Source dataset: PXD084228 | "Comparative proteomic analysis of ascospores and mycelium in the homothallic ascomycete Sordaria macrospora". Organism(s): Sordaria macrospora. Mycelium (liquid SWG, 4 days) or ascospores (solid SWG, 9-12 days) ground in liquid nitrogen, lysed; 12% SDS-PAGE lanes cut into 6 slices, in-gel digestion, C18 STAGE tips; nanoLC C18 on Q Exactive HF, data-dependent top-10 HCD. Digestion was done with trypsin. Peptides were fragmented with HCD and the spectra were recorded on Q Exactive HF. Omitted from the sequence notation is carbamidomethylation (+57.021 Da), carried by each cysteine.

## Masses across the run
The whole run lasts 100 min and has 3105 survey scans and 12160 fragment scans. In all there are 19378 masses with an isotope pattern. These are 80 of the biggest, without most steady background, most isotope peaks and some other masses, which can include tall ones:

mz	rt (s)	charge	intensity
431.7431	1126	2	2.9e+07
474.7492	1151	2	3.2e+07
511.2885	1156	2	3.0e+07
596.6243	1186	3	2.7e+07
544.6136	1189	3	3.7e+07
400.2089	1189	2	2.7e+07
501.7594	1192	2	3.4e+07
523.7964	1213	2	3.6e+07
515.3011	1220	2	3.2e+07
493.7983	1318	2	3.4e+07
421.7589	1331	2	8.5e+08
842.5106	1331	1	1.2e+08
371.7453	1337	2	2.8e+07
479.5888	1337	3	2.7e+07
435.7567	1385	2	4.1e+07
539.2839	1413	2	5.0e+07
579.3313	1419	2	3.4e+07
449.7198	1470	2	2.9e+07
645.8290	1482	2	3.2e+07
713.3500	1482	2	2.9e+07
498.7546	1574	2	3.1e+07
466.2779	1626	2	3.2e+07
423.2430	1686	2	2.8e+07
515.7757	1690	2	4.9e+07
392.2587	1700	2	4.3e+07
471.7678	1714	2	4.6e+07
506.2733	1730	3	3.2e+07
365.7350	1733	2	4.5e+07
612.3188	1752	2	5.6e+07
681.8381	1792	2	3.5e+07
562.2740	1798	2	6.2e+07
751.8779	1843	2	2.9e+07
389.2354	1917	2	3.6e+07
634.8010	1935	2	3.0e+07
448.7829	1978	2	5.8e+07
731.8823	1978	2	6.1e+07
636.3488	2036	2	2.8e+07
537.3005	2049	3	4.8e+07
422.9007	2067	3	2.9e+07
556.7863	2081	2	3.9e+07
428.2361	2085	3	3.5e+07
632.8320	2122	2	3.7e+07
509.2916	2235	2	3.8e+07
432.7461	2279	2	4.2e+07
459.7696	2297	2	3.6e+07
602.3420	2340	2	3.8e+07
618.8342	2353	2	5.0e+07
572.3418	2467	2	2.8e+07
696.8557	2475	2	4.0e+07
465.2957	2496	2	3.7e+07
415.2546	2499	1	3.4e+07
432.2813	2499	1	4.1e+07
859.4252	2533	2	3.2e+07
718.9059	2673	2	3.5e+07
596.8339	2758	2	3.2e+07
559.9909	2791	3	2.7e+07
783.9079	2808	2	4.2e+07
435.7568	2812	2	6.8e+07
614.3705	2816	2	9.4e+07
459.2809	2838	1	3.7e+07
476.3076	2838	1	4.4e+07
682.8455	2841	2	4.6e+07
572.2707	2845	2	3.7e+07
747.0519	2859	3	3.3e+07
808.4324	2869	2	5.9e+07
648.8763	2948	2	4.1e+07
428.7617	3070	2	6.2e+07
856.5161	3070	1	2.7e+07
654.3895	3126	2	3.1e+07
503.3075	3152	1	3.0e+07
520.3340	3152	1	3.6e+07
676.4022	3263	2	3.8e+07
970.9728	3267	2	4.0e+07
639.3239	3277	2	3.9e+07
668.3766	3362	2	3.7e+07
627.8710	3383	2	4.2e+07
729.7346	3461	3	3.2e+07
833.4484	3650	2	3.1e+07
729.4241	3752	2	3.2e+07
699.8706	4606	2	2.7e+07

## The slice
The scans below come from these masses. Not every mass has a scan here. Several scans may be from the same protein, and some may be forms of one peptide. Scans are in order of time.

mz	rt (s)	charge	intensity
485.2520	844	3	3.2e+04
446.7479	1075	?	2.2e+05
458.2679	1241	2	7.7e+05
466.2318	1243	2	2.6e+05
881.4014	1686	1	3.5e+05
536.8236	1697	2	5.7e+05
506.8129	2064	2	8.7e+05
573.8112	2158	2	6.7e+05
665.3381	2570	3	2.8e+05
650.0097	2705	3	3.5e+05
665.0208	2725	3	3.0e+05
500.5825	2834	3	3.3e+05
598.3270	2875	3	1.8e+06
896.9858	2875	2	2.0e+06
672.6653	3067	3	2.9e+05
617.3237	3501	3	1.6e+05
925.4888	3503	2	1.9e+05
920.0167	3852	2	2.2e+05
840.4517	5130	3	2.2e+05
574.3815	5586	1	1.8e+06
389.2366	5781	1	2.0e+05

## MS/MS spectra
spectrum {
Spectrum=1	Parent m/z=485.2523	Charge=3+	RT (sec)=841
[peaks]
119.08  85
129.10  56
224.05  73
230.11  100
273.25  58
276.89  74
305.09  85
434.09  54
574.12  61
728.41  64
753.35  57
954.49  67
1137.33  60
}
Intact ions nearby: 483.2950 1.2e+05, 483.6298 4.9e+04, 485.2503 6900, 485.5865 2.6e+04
Ions assigned: 728.41 -> y7; 954.49 -> y9 +PE; 230.11 -> b2 +TQ; 129.10 -> y1-H2O
Match: TQVGNPEGANKPNK - 60%; another sequence or form - 40%
Protein: Fructose-bisphosphate aldolase (SMACR_08213, A0A8S8ZDL3), if the peptide is right

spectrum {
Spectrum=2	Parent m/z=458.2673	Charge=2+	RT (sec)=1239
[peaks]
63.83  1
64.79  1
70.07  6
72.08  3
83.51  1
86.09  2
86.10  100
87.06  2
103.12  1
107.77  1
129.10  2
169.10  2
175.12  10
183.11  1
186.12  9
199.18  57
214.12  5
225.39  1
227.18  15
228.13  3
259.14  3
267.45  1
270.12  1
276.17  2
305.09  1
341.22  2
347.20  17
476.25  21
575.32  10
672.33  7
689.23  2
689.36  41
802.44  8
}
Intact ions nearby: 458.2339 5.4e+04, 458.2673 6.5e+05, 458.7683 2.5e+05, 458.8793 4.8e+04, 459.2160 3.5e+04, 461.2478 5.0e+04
Ions assigned: 175.12 -> y1 +R; 276.17 -> y2 +T; 347.20 -> y3 +A; 476.25 -> y4 +E; 575.32 -> y5 +V; 689.36 -> y6 +N; 802.44 -> y7 +L; 227.18 -> b2 +LL; 341.22 -> b3 +N; 259.14 -> y2-NH3; 672.33 -> y6-NH3; 199.18 -> a2; 186.12 -> int. NV-CO; 214.12 -> int. NV; 228.13 -> int. LN; 72.08 -> imm. V; 86.10 -> imm. L/I; 87.06 -> imm. N
Match: LLNVEATR - 99%
Protein: RmlD-like substrate binding domain-containing protein (SMACR_03246, A0A8S8ZUG2)

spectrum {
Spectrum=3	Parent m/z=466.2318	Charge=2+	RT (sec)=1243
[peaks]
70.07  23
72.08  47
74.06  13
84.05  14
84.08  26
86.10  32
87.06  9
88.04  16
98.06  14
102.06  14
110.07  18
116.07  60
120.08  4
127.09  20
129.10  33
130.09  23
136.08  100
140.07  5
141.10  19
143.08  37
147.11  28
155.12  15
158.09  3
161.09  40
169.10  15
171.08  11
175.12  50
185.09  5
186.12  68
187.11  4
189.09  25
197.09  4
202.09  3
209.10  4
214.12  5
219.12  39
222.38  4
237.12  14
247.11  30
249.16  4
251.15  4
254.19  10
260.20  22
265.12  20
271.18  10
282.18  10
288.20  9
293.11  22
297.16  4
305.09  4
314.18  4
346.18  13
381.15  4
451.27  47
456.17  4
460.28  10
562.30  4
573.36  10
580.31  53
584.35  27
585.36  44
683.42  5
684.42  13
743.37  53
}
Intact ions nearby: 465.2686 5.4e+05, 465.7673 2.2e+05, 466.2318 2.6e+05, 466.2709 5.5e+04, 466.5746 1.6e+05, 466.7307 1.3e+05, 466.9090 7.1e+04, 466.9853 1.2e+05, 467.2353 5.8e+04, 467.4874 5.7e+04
Ions assigned: 175.12 -> y1 +R; 288.20 -> y2 +L; 451.27 -> y3 +Y; 580.31 -> y4 +E; 743.37 -> y5 +Y; 189.09 -> b2 +ST; 158.09 -> y1-NH3; 271.18 -> y2-NH3; 562.30 -> y4-H2O; 171.08 -> b2-H2O; 161.09 -> a2; 74.06 -> imm. T; 84.05 -> imm. E-H2O; 86.10 -> imm. L/I; 102.06 -> imm. E; 136.08 -> imm. Y
Match: STYEYLR - 99%
Protein: Vacuolar protein sorting-associated protein 29 (SMACR_02505, A0A8S8ZA87)

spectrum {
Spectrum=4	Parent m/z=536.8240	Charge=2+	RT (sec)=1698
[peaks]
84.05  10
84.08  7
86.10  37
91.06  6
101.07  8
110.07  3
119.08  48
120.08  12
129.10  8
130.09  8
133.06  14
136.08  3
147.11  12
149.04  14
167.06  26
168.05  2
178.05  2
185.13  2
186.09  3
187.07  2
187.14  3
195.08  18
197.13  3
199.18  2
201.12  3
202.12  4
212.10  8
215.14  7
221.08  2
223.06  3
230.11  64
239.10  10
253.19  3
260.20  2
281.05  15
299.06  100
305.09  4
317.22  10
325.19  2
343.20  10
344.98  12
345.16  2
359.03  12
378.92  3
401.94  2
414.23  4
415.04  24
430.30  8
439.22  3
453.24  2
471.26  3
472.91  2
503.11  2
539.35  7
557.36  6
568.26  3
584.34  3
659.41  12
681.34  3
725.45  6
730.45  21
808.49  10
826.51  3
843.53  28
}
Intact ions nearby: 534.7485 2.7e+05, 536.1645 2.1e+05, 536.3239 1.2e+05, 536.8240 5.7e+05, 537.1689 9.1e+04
Ions assigned: 147.11 -> y1 +K; 260.20 -> y2 +I; 317.22 -> y3 +G; 430.30 -> y4 +L; 659.41 -> y6 +TQ; 730.45 -> y7 +A; 843.53 -> y8 +L; 230.11 -> b2 +TQ; 343.20 -> b3 +L; 414.23 -> b4 +A; 129.10 -> y1-H2O; 130.09 -> y1-NH3; 826.51 -> y8-NH3; 212.10 -> b2-H2O; 325.19 -> b3-H2O; 202.12 -> a2; 84.05 -> imm. Q-NH3; 84.08 -> imm. K-NH3; 86.10 -> imm. L/I; 101.07 -> imm. Q
Match: TQLATQLGIK - 99%
Protein: Tyrosine specific protein phosphatases domain-containing protein (SMACR_02700, A0A8S9A808)

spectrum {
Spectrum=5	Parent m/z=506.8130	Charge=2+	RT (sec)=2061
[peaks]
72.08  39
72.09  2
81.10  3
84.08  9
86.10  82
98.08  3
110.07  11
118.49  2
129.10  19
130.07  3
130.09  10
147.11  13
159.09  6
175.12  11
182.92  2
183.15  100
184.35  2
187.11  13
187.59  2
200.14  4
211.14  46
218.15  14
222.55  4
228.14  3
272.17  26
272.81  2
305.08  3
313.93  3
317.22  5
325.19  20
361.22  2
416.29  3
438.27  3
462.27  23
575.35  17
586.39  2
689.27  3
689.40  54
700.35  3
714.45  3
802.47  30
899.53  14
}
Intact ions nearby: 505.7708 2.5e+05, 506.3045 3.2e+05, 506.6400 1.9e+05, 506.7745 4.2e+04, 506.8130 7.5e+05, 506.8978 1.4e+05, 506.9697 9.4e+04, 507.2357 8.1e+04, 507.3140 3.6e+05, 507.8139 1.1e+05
Ions assigned: 175.12 -> y1 +R; 361.22 -> y3 +VS; 462.27 -> y4 +T; 575.35 -> y5 +I; 689.40 -> y6 +N; 802.47 -> y7 +I; 899.53 -> y8 +P; 211.14 -> b2 +IP; 438.27 -> b4 +IN; 183.15 -> a2; 187.11 -> int. VS; 200.14 -> int. IN-CO; 228.14 -> int. IN; 325.19 -> int. PIN; 72.08 -> imm. V; 86.10 -> imm. L/I
Match: IPINITVSR - 99%
Protein: Large ribosomal subunit protein uL15/eL18 domain-containing protein (SMACR_02075, A0A8S8ZQ26)

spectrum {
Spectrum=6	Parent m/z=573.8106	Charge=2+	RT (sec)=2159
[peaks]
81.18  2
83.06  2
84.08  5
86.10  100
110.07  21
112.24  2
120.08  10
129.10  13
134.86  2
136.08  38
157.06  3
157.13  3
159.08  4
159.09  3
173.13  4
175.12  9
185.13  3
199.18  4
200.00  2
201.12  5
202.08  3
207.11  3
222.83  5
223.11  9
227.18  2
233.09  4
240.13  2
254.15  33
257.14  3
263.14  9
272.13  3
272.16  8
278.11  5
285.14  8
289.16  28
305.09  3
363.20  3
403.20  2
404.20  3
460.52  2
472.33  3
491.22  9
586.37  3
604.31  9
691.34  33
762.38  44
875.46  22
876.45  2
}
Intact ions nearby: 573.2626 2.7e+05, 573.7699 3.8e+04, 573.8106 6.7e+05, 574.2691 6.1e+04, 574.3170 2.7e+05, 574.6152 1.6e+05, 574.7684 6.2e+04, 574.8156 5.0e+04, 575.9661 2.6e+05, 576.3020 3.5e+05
Ions assigned: 175.12 -> y1 +R; 289.16 -> y2 +N; 491.22 -> y4 +SD; 604.31 -> y5 +L; 691.34 -> y6 +S; 762.38 -> y7 +A; 875.46 -> y8 +L; 159.08 -> b2 +AS; 272.16 -> b3 +I; 272.13 -> y2-NH3; 254.15 -> b3-H2O; 157.13 -> int. LA-CO; 173.13 -> int. SI-CO; 185.13 -> int. LA; 199.18 -> int. IL-CO; 201.12 -> int. SI; 227.18 -> int. IL; 86.10 -> imm. L/I
Match: ASILASLSDNR - 99%
Protein: Large ribosomal subunit protein uL15/eL18 domain-containing protein (SMACR_02075, A0A8S8ZQ26)

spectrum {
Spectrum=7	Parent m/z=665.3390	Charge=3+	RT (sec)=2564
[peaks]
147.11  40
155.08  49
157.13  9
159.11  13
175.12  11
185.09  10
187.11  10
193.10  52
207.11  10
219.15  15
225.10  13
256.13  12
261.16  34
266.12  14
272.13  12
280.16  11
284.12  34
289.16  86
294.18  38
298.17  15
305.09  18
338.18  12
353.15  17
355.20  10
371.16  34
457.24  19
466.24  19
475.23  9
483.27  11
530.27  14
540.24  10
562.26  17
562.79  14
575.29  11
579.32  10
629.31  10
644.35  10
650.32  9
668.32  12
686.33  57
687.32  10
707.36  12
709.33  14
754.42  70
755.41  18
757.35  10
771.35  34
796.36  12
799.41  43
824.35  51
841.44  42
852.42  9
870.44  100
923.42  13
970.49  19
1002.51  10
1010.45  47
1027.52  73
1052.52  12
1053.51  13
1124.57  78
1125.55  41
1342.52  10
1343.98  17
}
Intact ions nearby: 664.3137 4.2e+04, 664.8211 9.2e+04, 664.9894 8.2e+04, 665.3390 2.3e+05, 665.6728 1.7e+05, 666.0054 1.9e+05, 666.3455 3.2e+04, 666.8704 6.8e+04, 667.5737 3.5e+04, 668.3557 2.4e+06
Ions assigned: 147.11 -> y1 +K; 294.18 -> y2 +F; 457.24 -> y3 +Y; 754.42 -> y6 +PSL; 841.44 -> y7 +S; 970.49 -> y8 +E; 1027.52 -> y9 +G; 1124.57 -> y10 +P; 562.79 -> y10²⁺; 686.33 -> b6; 799.41 -> b7 +L; 870.44 -> b8 +A; 668.32 -> b6-H2O; 852.42 -> b8-H2O; 193.10 -> a2; 155.08 -> int. PG; 185.09 -> int. SP; 225.10 -> int. SH; 266.12 -> int. HQ; 280.16 -> int. PSL-H2O; 284.12 -> int. PGE; 298.17 -> int. PSL; 338.18 -> int. LSH; 353.15 -> int. SHQ; 371.16 -> int. PGES; 466.24 -> int. LSHQ
Match: GYLSHQLAPGESPSLYFK - 99%
Protein: Large ribosomal subunit protein uL15/eL18 domain-containing protein (SMACR_02075, A0A8S8ZQ26)

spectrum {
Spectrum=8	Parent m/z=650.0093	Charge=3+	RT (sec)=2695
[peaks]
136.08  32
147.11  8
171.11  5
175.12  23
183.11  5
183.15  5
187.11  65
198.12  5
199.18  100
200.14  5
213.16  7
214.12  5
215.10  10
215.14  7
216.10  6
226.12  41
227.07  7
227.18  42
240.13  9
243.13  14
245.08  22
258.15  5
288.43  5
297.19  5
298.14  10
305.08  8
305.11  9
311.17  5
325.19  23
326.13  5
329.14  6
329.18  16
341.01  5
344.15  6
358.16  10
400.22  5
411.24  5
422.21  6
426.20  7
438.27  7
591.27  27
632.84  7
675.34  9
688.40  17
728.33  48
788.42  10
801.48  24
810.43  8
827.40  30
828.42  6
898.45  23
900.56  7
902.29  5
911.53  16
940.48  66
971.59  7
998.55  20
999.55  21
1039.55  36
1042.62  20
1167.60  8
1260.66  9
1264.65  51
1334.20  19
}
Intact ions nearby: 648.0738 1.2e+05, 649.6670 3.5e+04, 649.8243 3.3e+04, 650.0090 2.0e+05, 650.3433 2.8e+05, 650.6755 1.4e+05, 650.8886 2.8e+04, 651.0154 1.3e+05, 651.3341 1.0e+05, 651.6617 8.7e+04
Ions assigned: 175.12 -> y1 +R; 591.27 -> y5; 728.33 -> y6 +H; 827.40 -> y7 +V; 940.48 -> y8 +L; 1039.55 -> y9 +V; 1167.60 -> y10 +Q; 1264.65 -> y11 +P; 632.84 -> y11²⁺; 227.18 -> b2 +IL; 199.18 -> a2; 187.11 -> int. DV-CO; 198.12 -> int. PQ-CO; 213.16 -> int. VL; 214.12 -> int. VN; 215.10 -> int. DV; 215.14 -> int. LE-CO; 226.12 -> int. PQ; 227.07 -> int. ED-H2O; 243.13 -> int. LE; 245.08 -> int. ED; 311.17 -> int. VNP; 325.19 -> int. PQV; 326.13 -> int. EDV-H2O; 344.15 -> int. EDV; 358.16 -> int. LED; 426.20 -> int. DVNP; 438.27 -> int. PQVL
Match: ILEDVNPQVLVHCAANR - 99%
Protein: RmlD-like substrate binding domain-containing protein (SMACR_03246, A0A8S8ZUG2)

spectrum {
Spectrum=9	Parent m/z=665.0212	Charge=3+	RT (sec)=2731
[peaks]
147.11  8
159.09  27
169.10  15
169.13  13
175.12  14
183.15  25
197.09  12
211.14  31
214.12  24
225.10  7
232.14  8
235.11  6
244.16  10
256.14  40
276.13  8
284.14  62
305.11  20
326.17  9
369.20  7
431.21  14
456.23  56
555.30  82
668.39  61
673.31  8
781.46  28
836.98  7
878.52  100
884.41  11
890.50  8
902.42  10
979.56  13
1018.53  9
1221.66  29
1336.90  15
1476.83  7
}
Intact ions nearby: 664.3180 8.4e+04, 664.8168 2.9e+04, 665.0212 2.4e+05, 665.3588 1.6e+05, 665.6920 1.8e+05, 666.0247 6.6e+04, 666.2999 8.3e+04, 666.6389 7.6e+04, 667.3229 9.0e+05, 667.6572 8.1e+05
Ions assigned: 175.12 -> y1 +R; 232.14 -> y2 +G; 369.20 -> y3 +H; 456.23 -> y4 +S; 555.30 -> y5 +V; 668.39 -> y6 +I; 781.46 -> y7 +L; 878.52 -> y8 +P; 979.56 -> y9 +T; 1221.66 -> y12 +GGQ; 214.12 -> b2 +VN; 197.09 -> b2-NH3; 183.15 -> int. PL-CO; 211.14 -> int. PL; 225.10 -> int. SH; 256.14 -> int. PW-CO; 276.13 -> int. FQ; 284.14 -> int. PW; 431.21 -> int. PWF; 673.31 -> int. PWFQGG; 159.09 -> imm. W
Match: VNPWFQGGQTPLIVSHGR - 99%
Protein: Large ribosomal subunit protein uL15/eL18 domain-containing protein (SMACR_02075, A0A8S8ZQ26)

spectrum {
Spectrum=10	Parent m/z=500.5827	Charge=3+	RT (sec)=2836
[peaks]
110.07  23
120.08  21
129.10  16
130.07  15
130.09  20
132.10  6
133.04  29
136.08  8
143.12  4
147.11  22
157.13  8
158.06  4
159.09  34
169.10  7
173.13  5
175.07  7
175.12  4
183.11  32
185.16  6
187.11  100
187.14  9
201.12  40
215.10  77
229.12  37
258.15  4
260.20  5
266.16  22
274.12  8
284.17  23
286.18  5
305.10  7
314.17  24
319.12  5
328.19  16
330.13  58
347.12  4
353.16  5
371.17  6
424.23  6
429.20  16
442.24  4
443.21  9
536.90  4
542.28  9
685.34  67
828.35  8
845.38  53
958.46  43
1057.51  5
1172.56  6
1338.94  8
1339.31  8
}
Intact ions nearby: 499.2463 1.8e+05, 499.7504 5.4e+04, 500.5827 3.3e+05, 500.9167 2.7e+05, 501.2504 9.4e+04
Ions assigned: 147.11 -> y1 +K; 284.17 -> y2 +H; 442.24 -> y4 +GT; 685.34 -> y6 +WG; 845.38 -> y7 +C; 958.46 -> y8 +L; 1057.51 -> y9 +V; 1172.56 -> y10 +D; 229.12 -> b2 +LD; 328.19 -> b3 +V; 443.21 -> b4 +D; 542.28 -> b5 +V; 129.10 -> y1-H2O; 130.09 -> y1-NH3; 266.16 -> y2-H2O; 424.23 -> y4-H2O; 828.35 -> y7-NH3; 201.12 -> a2; 187.11 -> int. DV-CO; 215.10 -> int. DV; 274.12 -> int. LC; 314.17 -> int. VDV; 319.12 -> int. CW-CO; 330.13 -> int. DVD; 347.12 -> int. CW; 353.16 -> int. GGTH; 429.20 -> int. DVDV; 110.07 -> imm. H; 133.04 -> imm. C(cam); 159.09 -> imm. W
Match: LDVDVLCWGGTHK - 99%
Protein: Vacuolar protein sorting-associated protein 29 (SMACR_02505, A0A8S8ZA87)

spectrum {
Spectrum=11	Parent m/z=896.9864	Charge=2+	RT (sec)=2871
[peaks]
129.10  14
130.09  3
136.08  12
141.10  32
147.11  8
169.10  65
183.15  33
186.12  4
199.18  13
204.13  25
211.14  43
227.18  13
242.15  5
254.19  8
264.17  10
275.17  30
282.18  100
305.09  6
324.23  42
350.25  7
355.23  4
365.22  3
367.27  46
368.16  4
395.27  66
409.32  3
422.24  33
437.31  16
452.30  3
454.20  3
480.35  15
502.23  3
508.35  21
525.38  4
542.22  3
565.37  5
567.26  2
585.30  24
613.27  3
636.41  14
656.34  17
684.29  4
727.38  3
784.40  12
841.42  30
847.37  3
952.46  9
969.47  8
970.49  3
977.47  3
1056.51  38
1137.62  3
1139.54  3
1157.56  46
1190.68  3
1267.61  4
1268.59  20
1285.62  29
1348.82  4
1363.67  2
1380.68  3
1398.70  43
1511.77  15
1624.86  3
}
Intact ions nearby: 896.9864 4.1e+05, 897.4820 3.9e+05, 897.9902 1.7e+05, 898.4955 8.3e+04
Ions assigned: 147.11 -> y1 +K; 204.13 -> y2 +G; 275.17 -> y3 +A; 422.24 -> y4 +F; 585.30 -> y5 +Y; 656.34 -> y6 +A; 727.38 -> y7 +A; 784.40 -> y8 +G; 841.42 -> y9 +G; 969.47 -> y10 +Q; 1056.51 -> y11 +S; 1157.56 -> y12 +T; 1285.62 -> y13 +Q; 1398.70 -> y14 +L; 1511.77 -> y15 +I; 1624.86 -> y16 +I; 169.10 -> b2 +AP; 282.18 -> b3 +I; 395.27 -> b4 +I; 508.35 -> b5 +L; 636.41 -> b6 +Q; 1137.62 -> b12; 129.10 -> y1-H2O; 130.09 -> y1-NH3; 186.12 -> y2-H2O; 952.46 -> y10-NH3; 1139.54 -> y12-H2O; 1267.61 -> y13-H2O; 1268.59 -> y13-NH3; 1380.68 -> y14-H2O; 264.17 -> b3-H2O; 141.10 -> a2; 254.19 -> a3; 367.27 -> a4; 480.35 -> a5; 183.15 -> int. PI-CO; 199.18 -> int. II-CO; 211.14 -> int. PI; 227.18 -> int. II; 242.15 -> int. LQ; 324.23 -> int. PII; 355.23 -> int. ILQ; 437.31 -> int. PIIL; 565.37 -> int. PIILQ; 136.08 -> imm. Y
Match: APIILQTSQGGAAYFAGK - 99%
Protein: Fructose-bisphosphate aldolase (SMACR_08213, A0A8S8ZDL3)

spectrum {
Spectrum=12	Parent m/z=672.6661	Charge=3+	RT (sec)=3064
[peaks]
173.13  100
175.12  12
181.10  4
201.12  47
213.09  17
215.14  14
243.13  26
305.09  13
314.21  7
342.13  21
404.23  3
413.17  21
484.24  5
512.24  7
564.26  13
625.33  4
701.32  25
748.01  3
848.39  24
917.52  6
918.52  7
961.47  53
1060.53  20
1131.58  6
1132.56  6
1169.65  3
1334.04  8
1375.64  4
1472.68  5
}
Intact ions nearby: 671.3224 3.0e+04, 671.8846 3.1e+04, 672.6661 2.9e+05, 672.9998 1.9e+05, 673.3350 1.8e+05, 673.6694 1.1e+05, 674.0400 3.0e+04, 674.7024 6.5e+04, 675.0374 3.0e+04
Ions assigned: 175.12 -> y1 +R; 404.23 -> y4 +TAG; 564.26 -> y5 +C; 701.32 -> y6 +H; 848.39 -> y7 +F; 961.47 -> y8 +L; 1060.53 -> y9 +V; 1131.58 -> y10 +A; 1375.64 -> y12 +DE; 1472.68 -> y13 +P; 201.12 -> b2 +SL; 314.21 -> b3 +L; 173.13 -> a2; 213.09 -> int. PD; 215.14 -> int. LE-CO; 243.13 -> int. LE; 342.13 -> int. PDE; 413.17 -> int. PDEA; 512.24 -> int. PDEAV
Match: SLLETPDEAVLFHCTAGR - 99%
Protein: Tyrosine specific protein phosphatases domain-containing protein (SMACR_02700, A0A8S9A808)

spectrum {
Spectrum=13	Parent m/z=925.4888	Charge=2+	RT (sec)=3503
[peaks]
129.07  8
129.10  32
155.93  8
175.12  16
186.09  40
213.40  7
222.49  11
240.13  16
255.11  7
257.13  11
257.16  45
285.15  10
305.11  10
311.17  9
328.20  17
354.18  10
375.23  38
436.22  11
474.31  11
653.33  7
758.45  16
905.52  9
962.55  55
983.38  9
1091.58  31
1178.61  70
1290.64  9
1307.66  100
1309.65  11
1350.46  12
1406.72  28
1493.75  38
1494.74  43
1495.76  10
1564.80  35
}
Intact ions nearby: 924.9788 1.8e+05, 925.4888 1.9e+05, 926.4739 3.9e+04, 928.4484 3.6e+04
Ions assigned: 175.12 -> y1 +R; 375.23 -> y3 +SL; 474.31 -> y4 +V; 758.45 -> y7 +GNL; 905.52 -> y8 +F; 962.55 -> y9 +G; 1091.58 -> y10 +E; 1178.61 -> y11 +S; 1307.66 -> y12 +E; 1406.72 -> y13 +V; 1493.75 -> y14 +S; 1564.80 -> y15 +A; 129.07 -> b2 +GA; 186.09 -> b3 +G; 285.15 -> b4 +V; 1290.64 -> y12-NH3; 653.33 -> b8-H2O; 257.16 -> a4
Match: GAGVASVESEGFGNLVSLR picked at isotope +1 - 90%
Protein: Tyrosine specific protein phosphatases domain-containing protein (SMACR_02700, A0A8S9A808)

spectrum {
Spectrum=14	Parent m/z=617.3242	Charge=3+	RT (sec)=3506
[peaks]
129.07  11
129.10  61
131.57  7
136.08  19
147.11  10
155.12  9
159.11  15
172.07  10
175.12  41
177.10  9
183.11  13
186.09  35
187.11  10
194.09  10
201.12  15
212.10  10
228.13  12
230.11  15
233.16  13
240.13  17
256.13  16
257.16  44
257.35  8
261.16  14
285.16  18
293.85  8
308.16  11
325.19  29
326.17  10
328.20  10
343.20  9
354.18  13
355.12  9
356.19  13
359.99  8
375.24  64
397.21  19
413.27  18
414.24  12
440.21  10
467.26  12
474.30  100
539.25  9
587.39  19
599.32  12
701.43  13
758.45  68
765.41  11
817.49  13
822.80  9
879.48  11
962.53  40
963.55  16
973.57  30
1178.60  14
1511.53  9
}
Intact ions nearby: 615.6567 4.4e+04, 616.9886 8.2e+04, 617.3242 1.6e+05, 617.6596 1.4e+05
Ions assigned: 175.12 -> y1 +R; 375.24 -> y3 +SL; 474.30 -> y4 +V; 587.39 -> y5 +L; 701.43 -> y6 +N; 758.45 -> y7 +G; 962.53 -> y9 +GF; 1178.60 -> y11 +SE; 129.07 -> b2 +GA; 186.09 -> b3 +G; 285.16 -> b4 +V; 356.19 -> b5 +A; 257.16 -> a4; 328.20 -> a5; 159.11 -> int. SV-CO; 172.07 -> int. GN; 183.11 -> int. SL-H2O; 187.11 -> int. SV; 201.12 -> int. SL; 228.13 -> int. NL; 414.24 -> int. NLVS
Match: GAGVASVESEGFGNLVSLR picked at isotope +1 - 99%
Protein: Tyrosine specific protein phosphatases domain-containing protein (SMACR_02700, A0A8S9A808)

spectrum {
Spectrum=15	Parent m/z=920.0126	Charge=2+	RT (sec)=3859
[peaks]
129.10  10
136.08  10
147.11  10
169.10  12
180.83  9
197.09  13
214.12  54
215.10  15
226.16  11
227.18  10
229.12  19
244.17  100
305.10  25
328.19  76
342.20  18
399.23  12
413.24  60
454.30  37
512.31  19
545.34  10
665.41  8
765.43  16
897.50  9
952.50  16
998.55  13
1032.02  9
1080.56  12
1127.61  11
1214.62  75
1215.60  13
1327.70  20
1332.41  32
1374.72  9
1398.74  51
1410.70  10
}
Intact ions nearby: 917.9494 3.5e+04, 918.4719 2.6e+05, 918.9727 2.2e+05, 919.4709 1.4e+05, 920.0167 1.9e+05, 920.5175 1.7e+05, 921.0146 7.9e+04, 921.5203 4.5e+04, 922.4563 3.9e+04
Ions assigned: 147.11 -> y1 +K; 244.17 -> y2 +P; 454.30 -> y4 +PI; 897.50 -> y8; 998.55 -> y9 +T; 1127.61 -> y10 +E; 1214.62 -> y11 +S; 1327.70 -> y12 +L; 1398.74 -> y13 +A; 215.10 -> b2 +VD; 328.19 -> b3 +L; 512.31 -> b5 +IA; 129.10 -> y1-H2O; 226.16 -> y2-H2O; 665.41 -> y6-H2O; 197.09 -> b2-H2O; 227.18 -> int. LI; 229.12 -> int. DL; 342.20 -> int. DLI; 413.24 -> int. DLIA
Match: VDLIALSETDVTQPIPK - 99%
Protein: Tyrosine specific protein phosphatases domain-containing protein (SMACR_02700, A0A8S9A808)

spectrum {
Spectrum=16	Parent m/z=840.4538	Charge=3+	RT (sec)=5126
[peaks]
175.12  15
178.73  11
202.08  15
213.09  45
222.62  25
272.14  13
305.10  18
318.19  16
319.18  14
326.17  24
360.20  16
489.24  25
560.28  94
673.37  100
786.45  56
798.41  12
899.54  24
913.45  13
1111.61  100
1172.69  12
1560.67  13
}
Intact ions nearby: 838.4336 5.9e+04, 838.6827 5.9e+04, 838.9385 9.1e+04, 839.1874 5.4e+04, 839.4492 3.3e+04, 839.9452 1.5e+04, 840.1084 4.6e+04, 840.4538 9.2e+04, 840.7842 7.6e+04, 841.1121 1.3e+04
Ions assigned: 175.12 -> y1 +R; 360.20 -> y3 +AN; 489.24 -> y4 +E; 560.28 -> y5 +A; 673.37 -> y6 +L; 786.45 -> y7 +L; 899.54 -> y8 +L; 1111.61 -> y10 +PD; 318.19 -> b3 +IGF; 272.14 -> y2-NH3; 202.08 -> int. SN; 213.09 -> int. PD; 326.17 -> int. PDL
Match: IGFLEGFTLVSNEPDLLLAEANR picked at isotope +1 - 85%; another sequence or form - 15%
Protein: Vacuolar protein sorting-associated protein 29 (SMACR_02505, A0A8S8ZA87)

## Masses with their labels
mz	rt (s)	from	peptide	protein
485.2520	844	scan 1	TQVGNPEGANKPNK (uncertain)	Fructose-bisphosphate aldolase (A0A8S8ZDL3), if the peptide is right
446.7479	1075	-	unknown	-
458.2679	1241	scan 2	LLNVEATR	RmlD-like substrate binding domain-containing protein (A0A8S8ZUG2)
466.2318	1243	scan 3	STYEYLR	Vacuolar protein sorting-associated protein 29 (A0A8S8ZA87)
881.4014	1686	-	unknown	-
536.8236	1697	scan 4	TQLATQLGIK	Tyrosine specific protein phosphatases domain-containing protein (A0A8S9A808)
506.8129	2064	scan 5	IPINITVSR	Large ribosomal subunit protein uL15/eL18 domain-containing protein (A0A8S8ZQ26)
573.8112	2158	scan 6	ASILASLSDNR	Large ribosomal subunit protein uL15/eL18 domain-containing protein (A0A8S8ZQ26)
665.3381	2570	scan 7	GYLSHQLAPGESPSLYFK	Large ribosomal subunit protein uL15/eL18 domain-containing protein (A0A8S8ZQ26)
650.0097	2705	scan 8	ILEDVNPQVLVHCAANR	RmlD-like substrate binding domain-containing protein (A0A8S8ZUG2)
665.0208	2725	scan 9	VNPWFQGGQTPLIVSHGR	Large ribosomal subunit protein uL15/eL18 domain-containing protein (A0A8S8ZQ26)
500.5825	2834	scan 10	LDVDVLCWGGTHK	Vacuolar protein sorting-associated protein 29 (A0A8S8ZA87)
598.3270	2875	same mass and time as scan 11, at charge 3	APIILQTSQGGAAYFAGK	Fructose-bisphosphate aldolase (A0A8S8ZDL3)
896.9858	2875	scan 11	APIILQTSQGGAAYFAGK	Fructose-bisphosphate aldolase (A0A8S8ZDL3)
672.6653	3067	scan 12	SLLETPDEAVLFHCTAGR	Tyrosine specific protein phosphatases domain-containing protein (A0A8S9A808)
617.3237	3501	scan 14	GAGVASVESEGFGNLVSLR picked at isotope +1	Tyrosine specific protein phosphatases domain-containing protein (A0A8S9A808)
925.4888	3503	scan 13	GAGVASVESEGFGNLVSLR picked at isotope +1	Tyrosine specific protein phosphatases domain-containing protein (A0A8S9A808)
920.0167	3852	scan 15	VDLIALSETDVTQPIPK	Tyrosine specific protein phosphatases domain-containing protein (A0A8S9A808)
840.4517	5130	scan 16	IGFLEGFTLVSNEPDLLLAEANR picked at isotope +1	Vacuolar protein sorting-associated protein 29 (A0A8S8ZA87)
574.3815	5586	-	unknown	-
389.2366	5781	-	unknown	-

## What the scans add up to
- Scans 2 and 8: 2 peptides of RmlD-like substrate binding domain-containing protein (SMACR_03246, A0A8S8ZUG2). These scans cover residues 144-160 and 174-181 of its 407 residues.
- Scans 3, 10 and 16: 3 peptides of Vacuolar protein sorting-associated protein 29 (SMACR_02505, A0A8S8ZA87). These scans cover residues 46-52 and 85-120 of its 245 residues.
- Scans 4, 12, 13, 14 and 15: 4 peptides of Tyrosine specific protein phosphatases domain-containing protein (SMACR_02700, A0A8S9A808). These scans cover residues 9-25, 95-104, 175-192 and 238-256 of its 299 residues.
- Scans 5, 6, 7 and 9: 4 peptides of Large ribosomal subunit protein uL15/eL18 domain-containing protein (SMACR_02075, A0A8S8ZQ26). These scans cover residues 46-56, 90-107, 172-180 and 264-281 of its 312 residues.